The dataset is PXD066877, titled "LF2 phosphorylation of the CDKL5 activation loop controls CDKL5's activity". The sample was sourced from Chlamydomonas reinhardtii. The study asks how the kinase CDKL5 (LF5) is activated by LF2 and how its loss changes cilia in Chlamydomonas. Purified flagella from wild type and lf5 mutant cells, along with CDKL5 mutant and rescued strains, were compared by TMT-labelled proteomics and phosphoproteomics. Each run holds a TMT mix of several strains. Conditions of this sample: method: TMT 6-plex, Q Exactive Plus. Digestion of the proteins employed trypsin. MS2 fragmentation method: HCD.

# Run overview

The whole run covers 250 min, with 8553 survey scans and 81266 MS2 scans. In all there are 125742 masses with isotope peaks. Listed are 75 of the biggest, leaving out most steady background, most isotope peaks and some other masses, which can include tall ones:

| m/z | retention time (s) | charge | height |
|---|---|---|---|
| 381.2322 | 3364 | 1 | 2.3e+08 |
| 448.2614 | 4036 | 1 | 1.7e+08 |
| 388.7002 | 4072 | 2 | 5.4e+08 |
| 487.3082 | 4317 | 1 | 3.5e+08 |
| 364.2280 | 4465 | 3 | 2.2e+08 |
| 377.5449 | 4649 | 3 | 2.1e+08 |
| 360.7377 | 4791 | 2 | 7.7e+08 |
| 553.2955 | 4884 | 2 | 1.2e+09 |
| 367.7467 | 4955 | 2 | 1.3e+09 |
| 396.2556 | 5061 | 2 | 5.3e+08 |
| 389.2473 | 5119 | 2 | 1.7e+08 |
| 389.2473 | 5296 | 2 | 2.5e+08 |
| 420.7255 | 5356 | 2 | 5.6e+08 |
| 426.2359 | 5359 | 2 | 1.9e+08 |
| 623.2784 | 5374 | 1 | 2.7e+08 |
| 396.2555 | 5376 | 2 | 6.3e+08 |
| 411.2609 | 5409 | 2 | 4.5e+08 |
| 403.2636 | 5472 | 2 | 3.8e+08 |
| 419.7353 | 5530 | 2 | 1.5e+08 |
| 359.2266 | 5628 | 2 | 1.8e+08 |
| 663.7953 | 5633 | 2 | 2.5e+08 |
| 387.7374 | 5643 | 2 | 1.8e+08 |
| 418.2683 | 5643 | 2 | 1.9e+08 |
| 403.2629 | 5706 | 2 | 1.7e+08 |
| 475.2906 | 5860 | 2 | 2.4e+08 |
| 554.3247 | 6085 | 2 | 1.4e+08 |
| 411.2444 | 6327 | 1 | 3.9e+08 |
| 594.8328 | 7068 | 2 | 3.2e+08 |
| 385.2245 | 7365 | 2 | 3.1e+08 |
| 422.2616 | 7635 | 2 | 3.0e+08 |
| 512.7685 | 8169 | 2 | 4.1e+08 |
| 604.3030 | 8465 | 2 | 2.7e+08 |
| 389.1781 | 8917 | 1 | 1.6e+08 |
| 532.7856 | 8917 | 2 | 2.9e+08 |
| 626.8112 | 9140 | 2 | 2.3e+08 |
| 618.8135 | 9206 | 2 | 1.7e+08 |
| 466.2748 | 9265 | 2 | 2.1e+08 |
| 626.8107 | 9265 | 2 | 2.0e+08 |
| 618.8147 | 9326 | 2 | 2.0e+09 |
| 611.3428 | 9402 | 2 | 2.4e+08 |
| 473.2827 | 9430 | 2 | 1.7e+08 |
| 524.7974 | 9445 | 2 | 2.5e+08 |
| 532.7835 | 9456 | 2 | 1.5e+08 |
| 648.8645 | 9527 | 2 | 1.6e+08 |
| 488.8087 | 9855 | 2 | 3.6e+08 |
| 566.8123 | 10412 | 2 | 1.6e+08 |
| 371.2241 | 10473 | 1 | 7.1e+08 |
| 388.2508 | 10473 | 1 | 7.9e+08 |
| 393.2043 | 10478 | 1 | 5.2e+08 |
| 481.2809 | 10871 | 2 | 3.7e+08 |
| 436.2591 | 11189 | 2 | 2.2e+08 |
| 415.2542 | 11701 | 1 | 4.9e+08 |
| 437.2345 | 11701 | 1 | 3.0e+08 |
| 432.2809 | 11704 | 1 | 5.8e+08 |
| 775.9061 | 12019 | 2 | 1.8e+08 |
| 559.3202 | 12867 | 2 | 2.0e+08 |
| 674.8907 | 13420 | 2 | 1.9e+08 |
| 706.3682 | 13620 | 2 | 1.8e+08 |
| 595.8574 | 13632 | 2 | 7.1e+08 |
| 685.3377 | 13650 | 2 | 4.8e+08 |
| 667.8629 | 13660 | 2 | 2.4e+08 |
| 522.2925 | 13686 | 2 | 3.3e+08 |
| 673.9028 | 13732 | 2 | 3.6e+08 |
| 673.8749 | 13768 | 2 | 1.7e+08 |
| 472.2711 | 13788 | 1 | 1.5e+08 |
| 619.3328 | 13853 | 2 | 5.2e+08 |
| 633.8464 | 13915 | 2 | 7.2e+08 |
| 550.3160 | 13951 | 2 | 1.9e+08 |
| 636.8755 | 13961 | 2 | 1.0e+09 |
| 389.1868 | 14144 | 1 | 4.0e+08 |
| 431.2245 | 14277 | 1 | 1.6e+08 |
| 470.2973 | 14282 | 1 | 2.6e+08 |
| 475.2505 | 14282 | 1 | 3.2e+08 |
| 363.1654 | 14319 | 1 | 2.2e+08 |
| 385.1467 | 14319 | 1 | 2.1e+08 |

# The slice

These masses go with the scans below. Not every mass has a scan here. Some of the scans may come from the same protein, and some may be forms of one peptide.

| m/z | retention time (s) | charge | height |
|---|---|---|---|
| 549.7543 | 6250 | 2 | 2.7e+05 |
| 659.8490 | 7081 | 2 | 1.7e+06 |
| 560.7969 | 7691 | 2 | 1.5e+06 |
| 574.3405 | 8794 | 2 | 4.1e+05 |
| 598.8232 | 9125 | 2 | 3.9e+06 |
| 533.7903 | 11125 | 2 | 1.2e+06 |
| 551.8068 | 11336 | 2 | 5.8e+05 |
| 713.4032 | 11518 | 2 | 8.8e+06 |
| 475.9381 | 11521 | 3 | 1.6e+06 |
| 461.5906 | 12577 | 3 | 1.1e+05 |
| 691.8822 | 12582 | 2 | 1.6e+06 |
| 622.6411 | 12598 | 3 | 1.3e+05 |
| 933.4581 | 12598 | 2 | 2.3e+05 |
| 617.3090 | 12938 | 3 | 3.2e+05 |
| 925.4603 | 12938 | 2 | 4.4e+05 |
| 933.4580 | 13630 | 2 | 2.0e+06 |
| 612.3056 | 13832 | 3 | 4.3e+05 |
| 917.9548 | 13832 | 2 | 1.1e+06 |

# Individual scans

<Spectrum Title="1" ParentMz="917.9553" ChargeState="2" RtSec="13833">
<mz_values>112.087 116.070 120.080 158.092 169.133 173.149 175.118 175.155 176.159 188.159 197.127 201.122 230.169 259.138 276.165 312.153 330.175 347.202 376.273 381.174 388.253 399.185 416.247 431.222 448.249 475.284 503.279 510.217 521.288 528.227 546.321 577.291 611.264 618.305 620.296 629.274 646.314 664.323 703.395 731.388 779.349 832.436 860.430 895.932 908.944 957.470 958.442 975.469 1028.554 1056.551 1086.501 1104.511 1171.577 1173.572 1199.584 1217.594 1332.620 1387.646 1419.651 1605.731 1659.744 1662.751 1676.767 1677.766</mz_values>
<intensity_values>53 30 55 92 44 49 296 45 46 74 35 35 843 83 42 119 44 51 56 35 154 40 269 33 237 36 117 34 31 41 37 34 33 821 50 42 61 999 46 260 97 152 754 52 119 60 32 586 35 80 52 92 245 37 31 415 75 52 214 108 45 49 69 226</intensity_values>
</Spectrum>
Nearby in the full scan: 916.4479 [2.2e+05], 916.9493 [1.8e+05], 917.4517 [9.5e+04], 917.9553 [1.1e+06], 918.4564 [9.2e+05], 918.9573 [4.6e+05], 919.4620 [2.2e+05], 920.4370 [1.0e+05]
Assigned peaks: 664.323 -> y6+; 230.169 -> whole tag; 618.305 -> b3+; 860.430 -> b5+; 975.469 -> y9+; 1217.594 -> y11+; 175.118 -> y1+; 416.247 -> b1+; 731.388 -> b4+; 1171.577 -> b8+; 448.249 -> y4+; 1419.651 -> y13+; 388.253 -> a1+; 832.436 -> a5+; 312.153 -> internal PVD; 908.944 -> precursor-H2O++; 503.279 -> b2+; 779.349 -> y7+; 1104.511 -> y10+; 158.092 -> y1-NH3+; 259.138 -> y2-NH3+; 1056.551 -> b7+; 1332.620 -> y12+; 646.314 -> y6-H2O+; 112.087 -> imm. R-NH3; 1387.646 -> b10+; 1086.501 -> y10-H2O+; 347.202 -> y3+; 703.395 -> a4+; 169.133 -> internal PV-CO; 330.175 -> y3-NH3+; 276.165 -> y2+; 629.274 -> internal PVDSET; 528.227 -> internal PVDSE; 399.185 -> internal PVDS; 475.284 -> a2+; 381.174 -> y7-H2O++; 1028.554 -> a7+; 197.127 -> internal PV; 577.291 -> y5+; 431.222 -> y4-NH3+; 958.442 -> y9-NH3+; 1199.584 -> y11-H2O+
Top candidate: [TMT6plex]-WSDLQ[Deamidated]PVDSETATR (confidence 0.99)
From: Radial spoke head protein 9 homolog (RSP9, Q27YU5)

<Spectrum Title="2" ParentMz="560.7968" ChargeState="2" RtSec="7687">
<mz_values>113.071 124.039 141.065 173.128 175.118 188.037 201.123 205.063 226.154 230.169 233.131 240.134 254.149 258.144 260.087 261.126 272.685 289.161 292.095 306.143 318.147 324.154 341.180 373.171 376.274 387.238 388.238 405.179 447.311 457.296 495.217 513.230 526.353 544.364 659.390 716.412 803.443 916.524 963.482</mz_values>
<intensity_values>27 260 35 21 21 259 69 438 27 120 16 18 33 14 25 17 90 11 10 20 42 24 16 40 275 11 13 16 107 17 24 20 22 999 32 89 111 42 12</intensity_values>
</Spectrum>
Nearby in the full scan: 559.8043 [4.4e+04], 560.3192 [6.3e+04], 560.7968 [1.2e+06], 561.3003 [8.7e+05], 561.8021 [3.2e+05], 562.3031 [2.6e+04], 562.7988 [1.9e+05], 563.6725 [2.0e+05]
Assigned peaks: 544.364 -> y3+; 205.063 -> b2+; 376.274 -> y1+; 230.169 -> whole tag; 803.443 -> y6+; 447.311 -> y2+; 716.412 -> y5+; 201.123 -> internal LS; 318.147 -> b3+; 916.524 -> y7+; 373.171 -> internal LSGD; 141.065 -> b2-CH4SO+; 254.149 -> b3-CH4SO+; 659.390 -> y4+; 260.087 -> internal SGD; 526.353 -> y3-H2O+; 173.128 -> internal LS-CO; 513.230 -> b6-CH4SO+; 240.134 -> internal LSG-H2O; 261.126 -> internal M[Oxidation]L; 233.131 -> internal M[Oxidation]L-CO; 405.179 -> b4+; 341.180 -> b4-CH4SO+; 258.144 -> internal LSG
Top candidate: GM[Oxidation]LSGDPAK[TMT6plex] (confidence 0.99)
From: Radial spoke head protein 9 homolog (RSP9, Q27YU5)

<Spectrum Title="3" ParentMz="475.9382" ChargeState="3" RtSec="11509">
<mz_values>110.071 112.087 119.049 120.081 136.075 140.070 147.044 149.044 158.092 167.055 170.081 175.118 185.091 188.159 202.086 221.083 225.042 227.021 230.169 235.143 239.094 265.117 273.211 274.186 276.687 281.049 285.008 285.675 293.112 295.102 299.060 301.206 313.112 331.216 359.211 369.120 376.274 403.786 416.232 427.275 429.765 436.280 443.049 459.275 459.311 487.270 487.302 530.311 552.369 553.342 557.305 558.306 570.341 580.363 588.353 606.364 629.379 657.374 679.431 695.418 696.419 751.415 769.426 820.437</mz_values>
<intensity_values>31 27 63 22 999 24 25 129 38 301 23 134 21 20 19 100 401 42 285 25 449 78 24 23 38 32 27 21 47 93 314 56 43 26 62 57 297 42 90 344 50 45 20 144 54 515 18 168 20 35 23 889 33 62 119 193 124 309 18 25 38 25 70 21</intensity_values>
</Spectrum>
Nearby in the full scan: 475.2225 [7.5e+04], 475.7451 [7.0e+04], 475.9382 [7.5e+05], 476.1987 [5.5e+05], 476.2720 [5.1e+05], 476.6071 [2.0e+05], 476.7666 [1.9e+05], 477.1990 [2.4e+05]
Assigned peaks: 136.075 -> imm. Y; 558.306 -> b4+; 487.270 -> b3+; 657.374 -> b5+; 376.274 -> y1+; 230.169 -> whole tag; 606.364 -> y3+; 530.311 -> a4+; 459.275 -> a3+; 629.379 -> a5+; 588.353 -> y3-H2O+; 416.232 -> b2+; 265.117 -> internal YE-CO; 769.426 -> y4+; 359.211 -> b1+; 459.311 -> y2-H2O+; 293.112 -> internal YE; 331.216 -> a1+; 751.415 -> y4-H2O+; 820.437 -> b6+
Top candidate: [TMT6plex]-EGAAVYETK[TMT6plex] (confidence 0.99)
From: Radial spoke head protein 9 homolog (RSP9, Q27YU5)

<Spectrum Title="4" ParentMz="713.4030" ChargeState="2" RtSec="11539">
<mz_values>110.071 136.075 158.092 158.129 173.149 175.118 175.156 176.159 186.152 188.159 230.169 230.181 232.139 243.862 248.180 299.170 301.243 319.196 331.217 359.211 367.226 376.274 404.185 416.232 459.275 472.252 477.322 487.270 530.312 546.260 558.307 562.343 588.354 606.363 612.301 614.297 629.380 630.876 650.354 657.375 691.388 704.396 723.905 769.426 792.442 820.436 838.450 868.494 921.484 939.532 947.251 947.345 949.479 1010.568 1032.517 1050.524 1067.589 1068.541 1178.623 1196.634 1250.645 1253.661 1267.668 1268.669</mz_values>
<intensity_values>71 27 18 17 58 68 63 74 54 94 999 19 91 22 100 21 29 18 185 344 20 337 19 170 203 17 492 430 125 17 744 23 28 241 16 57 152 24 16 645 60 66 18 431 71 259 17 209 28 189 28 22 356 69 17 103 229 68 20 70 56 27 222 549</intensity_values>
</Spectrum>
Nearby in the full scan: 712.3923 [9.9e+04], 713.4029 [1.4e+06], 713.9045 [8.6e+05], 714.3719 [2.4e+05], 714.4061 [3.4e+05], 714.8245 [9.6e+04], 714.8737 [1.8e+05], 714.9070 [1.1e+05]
Same neutral mass as scan 3, at another charge. The peaks in common include that scan's b2+, b3+, b4+, b5+, b6+, y1+, y3+ and y4+.
Assigned peaks: 230.169 -> whole tag; 558.307 -> b4+; 657.375 -> b5+; 477.322 -> y2+; 769.426 -> y4+; 487.270 -> b3+; 949.479 -> b7+; 359.211 -> b1+; 376.274 -> y1+; 820.436 -> b6+; 606.363 -> y3+; 1067.589 -> y8+; 868.494 -> y5+; 459.275 -> a3+; 939.532 -> y6+; 331.217 -> a1+; 416.232 -> b2+; 629.380 -> a5+; 530.312 -> a4+; 1050.524 -> b8+; 792.442 -> a6+; 1010.568 -> y7+; 704.396 -> precursor-H2O++; 921.484 -> a7+; 588.354 -> y3-H2O+; 136.075 -> imm. Y; 299.170 -> internal GAAV; 1032.517 -> b8-H2O+
Top candidate: [TMT6plex]-EGAAVYETK[TMT6plex] (confidence 0.99)
From: Radial spoke head protein 9 homolog (RSP9, Q27YU5)

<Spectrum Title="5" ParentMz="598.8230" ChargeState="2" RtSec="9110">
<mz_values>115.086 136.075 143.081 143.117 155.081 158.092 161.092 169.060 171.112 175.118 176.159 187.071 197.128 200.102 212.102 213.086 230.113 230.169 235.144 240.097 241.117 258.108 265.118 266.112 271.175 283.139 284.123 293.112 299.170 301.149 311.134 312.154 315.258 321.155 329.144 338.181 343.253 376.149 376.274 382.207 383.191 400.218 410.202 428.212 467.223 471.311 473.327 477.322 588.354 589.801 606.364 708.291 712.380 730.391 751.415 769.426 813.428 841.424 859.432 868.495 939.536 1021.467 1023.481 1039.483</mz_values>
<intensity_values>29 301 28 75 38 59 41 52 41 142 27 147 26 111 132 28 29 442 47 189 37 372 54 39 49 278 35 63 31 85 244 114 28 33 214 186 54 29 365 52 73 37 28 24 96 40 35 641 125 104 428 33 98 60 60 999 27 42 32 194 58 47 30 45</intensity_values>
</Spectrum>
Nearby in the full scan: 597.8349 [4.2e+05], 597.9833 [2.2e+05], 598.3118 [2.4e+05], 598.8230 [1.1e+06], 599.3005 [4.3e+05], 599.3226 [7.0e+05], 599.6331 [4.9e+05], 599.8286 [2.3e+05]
Compared with scan 4, the neutral mass is about 229.16 Da lighter. The peaks in common include scan 4's y1+, y2+, y3+, y4+, y5+ and y6+. Shifted by that mass: that scan's b2+ to 187.071, b3+ to 258.108, b4+ to 329.144, b5+ to 428.212.
Assigned peaks: 769.426 -> y4+; 477.322 -> y2+; 230.169 -> whole tag; 606.364 -> y3+; 258.108 -> b3+; 376.274 -> y1+; 136.075 -> imm. Y; 311.134 -> b4-H2O+; 329.144 -> b4+; 868.495 -> y5+; 240.097 -> b3-H2O+; 187.071 -> b2+; 588.354 -> y3-H2O+; 200.102 -> internal GAA; 301.149 -> a4+; 143.117 -> internal AV-CO; 293.112 -> internal YE; 751.415 -> y4-H2O+; 939.536 -> y6+; 265.118 -> internal YE-CO; 169.060 -> b2-H2O+; 171.112 -> internal AV; 400.218 -> a5+; 299.170 -> internal GAAV; 230.113 -> a3+; 115.086 -> internal AA-CO; 143.081 -> internal AA; 410.202 -> b5-H2O+; 428.212 -> b5+
Top candidate: EGAAVYETK[TMT6plex] (confidence 0.99)
From: Radial spoke head protein 9 homolog (RSP9, Q27YU5)

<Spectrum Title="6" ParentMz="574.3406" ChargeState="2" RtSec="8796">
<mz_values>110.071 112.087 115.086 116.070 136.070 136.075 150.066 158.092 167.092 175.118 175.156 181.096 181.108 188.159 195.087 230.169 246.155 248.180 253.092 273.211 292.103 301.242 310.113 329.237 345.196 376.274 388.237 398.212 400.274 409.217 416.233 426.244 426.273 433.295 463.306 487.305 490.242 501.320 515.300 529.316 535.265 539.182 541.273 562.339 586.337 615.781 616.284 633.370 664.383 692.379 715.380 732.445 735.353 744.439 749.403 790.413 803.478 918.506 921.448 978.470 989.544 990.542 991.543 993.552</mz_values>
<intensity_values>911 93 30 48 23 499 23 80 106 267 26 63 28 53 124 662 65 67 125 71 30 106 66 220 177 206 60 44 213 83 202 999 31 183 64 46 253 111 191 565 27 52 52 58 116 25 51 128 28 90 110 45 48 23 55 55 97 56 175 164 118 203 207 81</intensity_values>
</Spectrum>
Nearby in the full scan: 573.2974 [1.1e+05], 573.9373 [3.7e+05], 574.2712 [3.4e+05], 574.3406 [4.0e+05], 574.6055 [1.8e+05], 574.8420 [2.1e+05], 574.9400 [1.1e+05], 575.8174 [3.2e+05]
Assigned peaks: 230.169 -> whole tag; 376.274 -> y1+; 416.233 -> b2+; 515.300 -> b3+; 433.295 -> y2+; 345.196 -> b1+; 633.370 -> y4+; 586.337 -> b4+; 715.380 -> b5+; 803.478 -> y6+; 388.237 -> a2+; 562.339 -> y3+; 487.305 -> a3+; 732.445 -> y5+
Top candidate: [TMT6plex]-DAVAEGK[TMT6plex] (confidence 0.99)
From: ADP-ribosylglycohydrolase (CHLRE_11g477950v5, A0A2K3D8I0)

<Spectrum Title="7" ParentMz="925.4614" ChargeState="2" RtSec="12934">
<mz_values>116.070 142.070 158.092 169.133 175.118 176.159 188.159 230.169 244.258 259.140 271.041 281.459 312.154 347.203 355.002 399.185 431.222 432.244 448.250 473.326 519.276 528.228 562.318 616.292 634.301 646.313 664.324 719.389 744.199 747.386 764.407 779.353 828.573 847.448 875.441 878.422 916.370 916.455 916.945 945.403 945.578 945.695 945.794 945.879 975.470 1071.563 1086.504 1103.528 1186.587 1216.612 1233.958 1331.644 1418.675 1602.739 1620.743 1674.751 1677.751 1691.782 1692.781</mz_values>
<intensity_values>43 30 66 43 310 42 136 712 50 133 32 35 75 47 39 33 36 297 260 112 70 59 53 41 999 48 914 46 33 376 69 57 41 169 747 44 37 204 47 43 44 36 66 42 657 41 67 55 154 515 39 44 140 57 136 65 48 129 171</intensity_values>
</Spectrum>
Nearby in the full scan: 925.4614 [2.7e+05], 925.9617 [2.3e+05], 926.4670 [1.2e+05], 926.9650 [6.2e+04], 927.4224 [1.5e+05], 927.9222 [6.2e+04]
Relative to scan 1, the neutral mass is about 15.01 Da heavier. The peaks in common include scan 1's y1+, y3+, y4+, y6+, y7+ and y9+. Shifted by that mass: that scan's b5+ to 875.441, b7+ to 1071.563, b8+ to 1186.587.
Assigned peaks: 634.301 -> b3+; 664.324 -> y6+; 875.441 -> b5+; 230.169 -> whole tag; 975.470 -> y9+; 1216.612 -> y11+; 747.386 -> b4+; 175.118 -> y1+; 432.244 -> b1+; 448.250 -> y4+; 916.455 -> precursor-H2O++; 847.448 -> a5+; 1186.587 -> b8+; 1418.675 -> y13+; 259.140 -> y2-NH3+; 312.154 -> internal PVD; 519.276 -> b2+; 1086.504 -> y10-NH3+; 158.092 -> y1-NH3+; 528.228 -> internal PVDSE; 779.353 -> y7+; 1103.528 -> y10+; 646.313 -> y6-H2O+; 347.203 -> y3+; 916.945 -> precursor-NH3++; 719.389 -> a4+; 878.422 -> y8+; 1331.644 -> y12+; 1071.563 -> b7+; 616.292 -> b3-H2O+; 431.222 -> y4-NH3+; 399.185 -> internal PVDS
Top candidate: [TMT6plex]-W[Oxidation]SDLQPVDSETATR (confidence 0.90)
From: Radial spoke head protein 9 homolog (RSP9, Q27YU5)

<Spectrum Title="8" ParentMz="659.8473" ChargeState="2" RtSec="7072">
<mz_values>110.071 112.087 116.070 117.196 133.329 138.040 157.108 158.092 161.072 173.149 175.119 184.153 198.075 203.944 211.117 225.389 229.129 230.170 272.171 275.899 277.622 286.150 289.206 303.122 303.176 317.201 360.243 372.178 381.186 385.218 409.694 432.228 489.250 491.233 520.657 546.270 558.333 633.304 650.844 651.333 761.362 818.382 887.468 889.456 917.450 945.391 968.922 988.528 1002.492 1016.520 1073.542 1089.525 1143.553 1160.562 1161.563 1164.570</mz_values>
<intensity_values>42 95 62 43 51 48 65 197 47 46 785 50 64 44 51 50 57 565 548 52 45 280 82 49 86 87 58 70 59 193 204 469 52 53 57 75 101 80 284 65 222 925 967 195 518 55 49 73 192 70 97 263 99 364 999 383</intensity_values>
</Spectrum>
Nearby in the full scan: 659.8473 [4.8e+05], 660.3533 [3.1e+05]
Assigned peaks: 887.468 -> y10+; 818.382 -> b7+; 175.119 -> y1+; 230.170 -> whole tag; 917.450 -> b8+; 432.228 -> b2+; 650.844 -> precursor-H2O++; 286.150 -> y3-NH3+; 761.362 -> b6+; 158.092 -> y1-NH3+; 889.456 -> a8+; 385.218 -> y4-NH3+; 1002.492 -> y11+; 558.333 -> y6+; 1073.542 -> b10+; 112.087 -> imm. R-NH3; 317.201 -> b1+; 303.176 -> y3+; 289.206 -> a1+; 633.304 -> b5+; 546.270 -> b4+; 988.528 -> a9+; 1016.520 -> b9+; 651.333 -> precursor-NH3++; 157.108 -> y1-H2O+; 229.129 -> y2-NH3+; 489.250 -> b3+
Top candidate: [TMT6plex]-SDGGSQGVVGAR (confidence 0.99)
From: Guanylate cyclase domain-containing protein (CHLRE_14g624450v5, A0A2K3CYA8)

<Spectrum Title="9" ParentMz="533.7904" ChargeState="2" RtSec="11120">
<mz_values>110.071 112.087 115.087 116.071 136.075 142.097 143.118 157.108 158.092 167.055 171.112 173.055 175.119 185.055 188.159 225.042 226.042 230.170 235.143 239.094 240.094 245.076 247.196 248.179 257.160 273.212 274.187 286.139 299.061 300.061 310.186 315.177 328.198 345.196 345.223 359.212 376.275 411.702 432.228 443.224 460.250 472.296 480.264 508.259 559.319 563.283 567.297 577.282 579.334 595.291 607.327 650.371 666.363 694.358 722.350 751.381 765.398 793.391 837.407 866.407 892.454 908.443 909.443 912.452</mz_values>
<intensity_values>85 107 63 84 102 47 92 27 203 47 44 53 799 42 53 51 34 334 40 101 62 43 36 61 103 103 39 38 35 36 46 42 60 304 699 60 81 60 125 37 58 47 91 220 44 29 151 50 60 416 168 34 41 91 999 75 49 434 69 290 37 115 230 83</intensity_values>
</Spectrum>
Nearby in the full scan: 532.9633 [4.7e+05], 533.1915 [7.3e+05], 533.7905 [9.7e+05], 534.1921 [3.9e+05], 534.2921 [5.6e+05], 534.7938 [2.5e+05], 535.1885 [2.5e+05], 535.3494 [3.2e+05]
Assigned peaks: 722.350 -> b4+; 175.119 -> y1+; 345.223 -> y3+; 793.391 -> b5+; 230.170 -> whole tag; 345.196 -> b1+; 508.259 -> b2+; 158.092 -> y1-NH3+; 607.327 -> b3+; 112.087 -> imm. R-NH3; 257.160 -> y2-NH3+; 136.075 -> imm. Y; 143.118 -> internal AV-CO; 480.264 -> a2+; 694.358 -> a4+; 579.334 -> a3+; 328.198 -> y3-NH3+; 460.250 -> y4+; 765.398 -> a5+; 559.319 -> y5+; 171.112 -> internal AV; 274.187 -> y2+; 286.139 -> internal VDA; 443.224 -> y4-NH3+; 892.454 -> b6+; 157.108 -> y1-H2O+
Top candidate: [TMT6plex]-DYVDAVR (confidence 0.99)
From: ADP-ribosylglycohydrolase (CHLRE_11g477950v5, A0A2K3D8I0)

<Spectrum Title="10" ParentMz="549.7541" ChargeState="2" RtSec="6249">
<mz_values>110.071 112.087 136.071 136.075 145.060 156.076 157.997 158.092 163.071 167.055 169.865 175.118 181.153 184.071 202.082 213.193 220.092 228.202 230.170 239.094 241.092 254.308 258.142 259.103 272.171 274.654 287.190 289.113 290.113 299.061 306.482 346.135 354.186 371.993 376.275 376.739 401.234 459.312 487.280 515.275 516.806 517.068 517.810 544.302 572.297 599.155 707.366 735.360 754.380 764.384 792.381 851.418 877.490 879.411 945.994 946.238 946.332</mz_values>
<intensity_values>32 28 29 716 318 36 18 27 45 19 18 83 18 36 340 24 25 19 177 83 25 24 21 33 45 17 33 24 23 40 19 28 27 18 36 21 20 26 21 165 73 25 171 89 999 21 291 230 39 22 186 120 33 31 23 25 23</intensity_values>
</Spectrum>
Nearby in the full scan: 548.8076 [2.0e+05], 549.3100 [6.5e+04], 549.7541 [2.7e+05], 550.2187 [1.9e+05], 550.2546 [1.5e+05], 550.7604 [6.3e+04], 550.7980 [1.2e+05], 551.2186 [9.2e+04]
Assigned peaks: 572.297 -> b6+; 136.075 -> imm. Y; 202.082 -> y3-H2O+; 145.060 -> y2-H2O+; 707.366 -> a7+; 735.360 -> b7+; 792.381 -> b8+; 230.170 -> whole tag; 515.275 -> b5+; 851.418 -> a9+; 544.302 -> a6+; 163.071 -> y2+; 259.103 -> internal GSGG; 287.190 -> b1+; 879.411 -> b9+; 346.135 -> y5-H2O+; 220.092 -> y3+; 289.113 -> y4-H2O+; 764.384 -> a8+; 487.280 -> a5+; 401.234 -> b3+
Top candidate: [TMT6plex]-GGGGGGYGSGGS (confidence 0.99)
From: Keratin, type II cytoskeletal 1 (KRT1, P04264, Homo sapiens) (or a close relative), a common contaminant

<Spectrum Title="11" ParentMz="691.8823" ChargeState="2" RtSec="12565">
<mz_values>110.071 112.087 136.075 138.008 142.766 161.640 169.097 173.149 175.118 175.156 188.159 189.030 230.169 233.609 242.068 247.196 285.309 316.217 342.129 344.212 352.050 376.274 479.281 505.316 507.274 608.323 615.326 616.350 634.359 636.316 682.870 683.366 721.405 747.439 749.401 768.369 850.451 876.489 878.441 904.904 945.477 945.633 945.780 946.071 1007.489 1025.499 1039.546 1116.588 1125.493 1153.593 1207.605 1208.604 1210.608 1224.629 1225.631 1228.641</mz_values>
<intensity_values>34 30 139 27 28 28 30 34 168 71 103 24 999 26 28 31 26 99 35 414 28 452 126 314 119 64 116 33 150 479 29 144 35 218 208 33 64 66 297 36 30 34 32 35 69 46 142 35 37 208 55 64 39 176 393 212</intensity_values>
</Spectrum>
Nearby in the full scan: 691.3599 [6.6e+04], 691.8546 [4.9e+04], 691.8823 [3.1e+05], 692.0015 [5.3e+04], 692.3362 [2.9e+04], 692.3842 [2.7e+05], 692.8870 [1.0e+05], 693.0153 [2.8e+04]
Assigned peaks: 230.169 -> whole tag; 636.316 -> b3+; 376.274 -> y1+; 344.212 -> b1+; 505.316 -> y2+; 878.441 -> b5+; 747.439 -> y4+; 749.401 -> b4+; 634.359 -> y3+; 683.366 -> precursor-NH3++; 1039.546 -> y6+; 136.075 -> imm. Y; 479.281 -> a2+; 507.274 -> b2+; 316.217 -> a1+; 1007.489 -> b6+; 876.489 -> y5+; 608.323 -> a3+; 850.451 -> a5+; 721.405 -> a4+; 616.350 -> y3-H2O+; 682.870 -> precursor-H2O++
Top candidate: [TMT6plex]-NYELEEK[TMT6plex] (confidence 0.99)
From: Radial spoke head protein 9 homolog (RSP9, Q27YU5)

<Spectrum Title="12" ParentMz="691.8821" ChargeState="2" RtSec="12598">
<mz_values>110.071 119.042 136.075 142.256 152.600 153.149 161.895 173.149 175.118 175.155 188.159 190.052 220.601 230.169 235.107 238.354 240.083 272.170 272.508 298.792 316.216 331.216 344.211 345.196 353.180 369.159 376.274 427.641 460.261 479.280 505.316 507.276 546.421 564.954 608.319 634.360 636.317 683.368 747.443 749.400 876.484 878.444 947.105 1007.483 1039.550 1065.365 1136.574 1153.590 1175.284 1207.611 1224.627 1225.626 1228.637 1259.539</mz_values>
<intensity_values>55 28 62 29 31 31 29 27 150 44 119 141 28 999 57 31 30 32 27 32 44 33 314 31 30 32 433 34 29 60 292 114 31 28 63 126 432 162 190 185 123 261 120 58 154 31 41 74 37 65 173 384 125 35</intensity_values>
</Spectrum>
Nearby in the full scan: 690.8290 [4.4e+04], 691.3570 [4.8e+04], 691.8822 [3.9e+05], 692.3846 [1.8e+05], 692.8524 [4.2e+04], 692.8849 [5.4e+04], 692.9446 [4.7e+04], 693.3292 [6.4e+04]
Same precursor as scan 11. The peaks in common include that scan's b5+, b6+, y1+, y2+, y3+, y4+, y5+ and y6+.
Assigned peaks: 230.169 -> whole tag; 376.274 -> y1+; 636.317 -> b3+; 344.211 -> b1+; 505.316 -> y2+; 878.444 -> b5+; 747.443 -> y4+; 749.400 -> b4+; 683.368 -> precursor-NH3++; 1039.550 -> y6+; 634.360 -> y3+; 876.484 -> y5+; 507.276 -> b2+; 608.319 -> a3+; 136.075 -> imm. Y; 479.280 -> a2+; 1007.483 -> b6+; 316.216 -> a1+
Top candidate: [TMT6plex]-NYELEEK[TMT6plex] (confidence 0.99)
From: Radial spoke head protein 9 homolog (RSP9, Q27YU5)

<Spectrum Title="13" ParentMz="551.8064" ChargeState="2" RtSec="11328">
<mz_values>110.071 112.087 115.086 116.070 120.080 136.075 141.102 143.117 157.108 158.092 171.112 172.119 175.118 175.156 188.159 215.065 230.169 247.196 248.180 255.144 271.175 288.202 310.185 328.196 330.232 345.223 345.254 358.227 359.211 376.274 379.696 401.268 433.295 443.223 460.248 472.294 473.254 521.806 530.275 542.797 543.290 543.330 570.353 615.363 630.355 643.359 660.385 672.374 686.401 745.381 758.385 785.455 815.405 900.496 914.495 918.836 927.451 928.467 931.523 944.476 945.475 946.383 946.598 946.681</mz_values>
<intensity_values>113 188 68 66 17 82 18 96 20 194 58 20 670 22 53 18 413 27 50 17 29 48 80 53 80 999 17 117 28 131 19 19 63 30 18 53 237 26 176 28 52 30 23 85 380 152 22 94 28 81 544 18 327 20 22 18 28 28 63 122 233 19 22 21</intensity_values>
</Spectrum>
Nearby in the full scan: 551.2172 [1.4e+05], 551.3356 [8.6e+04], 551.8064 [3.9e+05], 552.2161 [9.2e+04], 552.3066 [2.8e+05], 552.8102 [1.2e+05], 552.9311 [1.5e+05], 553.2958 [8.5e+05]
Assigned peaks: 345.223 -> y3+; 175.118 -> y1+; 758.385 -> b5+; 230.169 -> whole tag; 630.355 -> y6+; 815.405 -> b6+; 473.254 -> b2+; 158.092 -> y1-NH3+; 112.087 -> imm. R-NH3; 530.275 -> b3+; 643.359 -> b4+; 358.227 -> b1+; 143.117 -> internal GL-CO; 615.363 -> a4+; 745.381 -> y7+; 330.232 -> a1+; 171.112 -> internal GL; 328.196 -> y3-NH3+; 543.290 -> precursor-NH3++; 288.202 -> y2+; 443.223 -> y4-NH3+; 271.175 -> y2-NH3+; 542.797 -> precursor-H2O++; 157.108 -> y1-H2O+; 460.248 -> y4+
Top candidate: [TMT6plex]-QDGLDGLR (confidence 0.99)
From: Guanylate cyclase domain-containing protein (CHLRE_14g624450v5, A0A2K3CYA8)

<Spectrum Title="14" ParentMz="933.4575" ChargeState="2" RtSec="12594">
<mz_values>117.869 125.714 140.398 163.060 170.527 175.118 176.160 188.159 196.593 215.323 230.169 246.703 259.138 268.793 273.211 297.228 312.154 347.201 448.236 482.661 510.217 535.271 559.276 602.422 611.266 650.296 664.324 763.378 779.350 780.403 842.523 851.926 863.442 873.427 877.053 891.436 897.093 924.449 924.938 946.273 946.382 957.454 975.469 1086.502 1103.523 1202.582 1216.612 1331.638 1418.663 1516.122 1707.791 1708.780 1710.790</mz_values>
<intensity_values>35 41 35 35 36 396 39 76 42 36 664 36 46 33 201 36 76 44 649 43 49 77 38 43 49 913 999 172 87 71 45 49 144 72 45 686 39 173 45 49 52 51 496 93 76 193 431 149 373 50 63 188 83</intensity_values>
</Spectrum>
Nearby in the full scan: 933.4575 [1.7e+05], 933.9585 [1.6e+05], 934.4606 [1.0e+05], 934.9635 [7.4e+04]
Relative to scan 7, the neutral mass is about 15.99 Da heavier. The peaks in common include that scan's y1+, y3+, y6+, y7+, y9+, y10+, y11+ and y12+. Shifted by that mass: that scan's b1+ to 448.236, b2+ to 535.271, b3+ to 650.296, b4+ to 763.378, b5+ to 891.436.
Assigned peaks: 664.324 -> y6+; 650.296 -> b3+; 891.436 -> b5+; 230.169 -> whole tag; 448.236 -> b1+; 975.469 -> y9+; 1216.612 -> y11+; 175.118 -> y1+; 1418.663 -> b10+; 1202.582 -> b8+; 924.449 -> precursor-H2O++; 763.378 -> b4+; 1331.638 -> y12+; 863.442 -> a5+; 1086.502 -> y10-NH3+; 779.350 -> y7+; 535.271 -> b2+; 312.154 -> internal PVD; 1103.523 -> y10+; 873.427 -> b5-H2O+; 957.454 -> y9-H2O+; 259.138 -> y2-NH3+; 924.938 -> precursor-NH3++; 347.201 -> y3+; 559.276 -> y5-H2O+
Top candidate: [TMT6plex]-W[Dioxidation]SDLQPVDSETATR (confidence 0.90)
From: Radial spoke head protein 9 homolog (RSP9, Q27YU5)

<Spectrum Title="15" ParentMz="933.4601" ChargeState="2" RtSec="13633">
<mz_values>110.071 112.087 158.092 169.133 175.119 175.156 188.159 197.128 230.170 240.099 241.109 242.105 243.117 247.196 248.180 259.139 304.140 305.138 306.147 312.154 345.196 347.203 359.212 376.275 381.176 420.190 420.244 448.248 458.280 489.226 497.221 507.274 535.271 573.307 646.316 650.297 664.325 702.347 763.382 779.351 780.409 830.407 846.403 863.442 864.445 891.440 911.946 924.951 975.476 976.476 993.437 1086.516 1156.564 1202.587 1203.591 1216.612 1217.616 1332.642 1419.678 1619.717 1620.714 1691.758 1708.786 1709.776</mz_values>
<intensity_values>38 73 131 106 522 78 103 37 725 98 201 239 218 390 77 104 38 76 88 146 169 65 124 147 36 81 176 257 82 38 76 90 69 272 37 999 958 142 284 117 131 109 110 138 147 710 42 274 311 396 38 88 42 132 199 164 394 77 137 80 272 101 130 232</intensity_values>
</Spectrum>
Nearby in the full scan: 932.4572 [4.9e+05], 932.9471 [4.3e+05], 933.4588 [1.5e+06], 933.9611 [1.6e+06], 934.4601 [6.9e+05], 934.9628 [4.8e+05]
Same precursor as scan 14, but 17 min later. Shared peaks include that scan's b5+, b8+, y1+, y3+, y6+, y7+, y9+ and y11+.
Assigned peaks: 650.297 -> b3+; 664.325 -> y6+; 230.170 -> whole tag; 891.440 -> b5+; 175.119 -> y1+; 975.476 -> y9+; 763.382 -> b4+; 924.951 -> precursor-NH3++; 420.244 -> a1+; 1216.612 -> y11+; 864.445 -> a5+ M+1; 312.154 -> internal PVD; 863.442 -> a5+; 1202.587 -> b8+; 158.092 -> y1-NH3+; 779.351 -> y7+; 169.133 -> internal PV-CO; 259.139 -> y2-NH3+; 507.274 -> a2+; 112.087 -> imm. R-NH3; 535.271 -> b2+; 347.203 -> y3+; 197.128 -> internal PV; 646.316 -> y6-H2O+; 381.176 -> y7-H2O++
Top candidate: [TMT6plex]-W[Dioxidation]SDLQPVDSETATR (confidence 0.90)
From: Radial spoke head protein 9 homolog (RSP9, Q27YU5)

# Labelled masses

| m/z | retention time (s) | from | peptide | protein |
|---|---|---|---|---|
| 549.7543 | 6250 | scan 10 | [TMT6plex]-GGGGGGYGSGGS | KRT1 of Homo sapiens (or a close relative), a contaminant |
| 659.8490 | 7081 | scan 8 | [TMT6plex]-SDGGSQGVVGAR | Guanylate cyclase domain-containing protein (A0A2K3CYA8) |
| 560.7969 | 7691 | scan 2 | GM[Oxidation]LSGDPAK[TMT6plex] | RSP9 |
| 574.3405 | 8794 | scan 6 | [TMT6plex]-DAVAEGK[TMT6plex] | ADP-ribosylglycohydrolase (A0A2K3D8I0) |
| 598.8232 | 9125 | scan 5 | EGAAVYETK[TMT6plex] | RSP9 |
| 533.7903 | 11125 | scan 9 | [TMT6plex]-DYVDAVR | ADP-ribosylglycohydrolase (A0A2K3D8I0) |
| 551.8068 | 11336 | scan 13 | [TMT6plex]-QDGLDGLR | Guanylate cyclase domain-containing protein (A0A2K3CYA8) |
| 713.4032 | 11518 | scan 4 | [TMT6plex]-EGAAVYETK[TMT6plex] | RSP9 |
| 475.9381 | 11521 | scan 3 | [TMT6plex]-EGAAVYETK[TMT6plex] | RSP9 |
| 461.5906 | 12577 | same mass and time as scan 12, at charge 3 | [TMT6plex]-NYELEEK[TMT6plex] | RSP9 |
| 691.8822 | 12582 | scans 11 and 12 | [TMT6plex]-NYELEEK[TMT6plex] | RSP9 |
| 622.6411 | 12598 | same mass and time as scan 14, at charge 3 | [TMT6plex]-W[Dioxidation]SDLQPVDSETATR | RSP9 |
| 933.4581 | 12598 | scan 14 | [TMT6plex]-W[Dioxidation]SDLQPVDSETATR | RSP9 |
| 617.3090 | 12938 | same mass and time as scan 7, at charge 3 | [TMT6plex]-W[Oxidation]SDLQPVDSETATR | RSP9 |
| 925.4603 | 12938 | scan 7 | [TMT6plex]-W[Oxidation]SDLQPVDSETATR | RSP9 |
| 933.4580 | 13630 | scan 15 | [TMT6plex]-W[Dioxidation]SDLQPVDSETATR | RSP9 |
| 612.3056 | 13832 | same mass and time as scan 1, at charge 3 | [TMT6plex]-WSDLQ[Deamidated]PVDSETATR | RSP9 |
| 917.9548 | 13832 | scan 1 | [TMT6plex]-WSDLQ[Deamidated]PVDSETATR | RSP9 |

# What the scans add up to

- Scans 1, 2, 3, 4, 5, 7, 11, 12, 14 and 15: 4 peptides of Radial spoke head protein 9 homolog (RSP9, Q27YU5). These scans cover residues 73-81, 91-104 and 110-125 of its 269 residues.
- Scans 6 and 9: 2 peptides of ADP-ribosylglycohydrolase (CHLRE_11g477950v5, A0A2K3D8I0). These scans cover residues 118-124 and 275-281 of its 1011 residues.
- Scans 8 and 13: 2 peptides of Guanylate cyclase domain-containing protein (CHLRE_14g624450v5, A0A2K3CYA8). These scans cover residues 618-625 and 1699-1710 of its 2458 residues.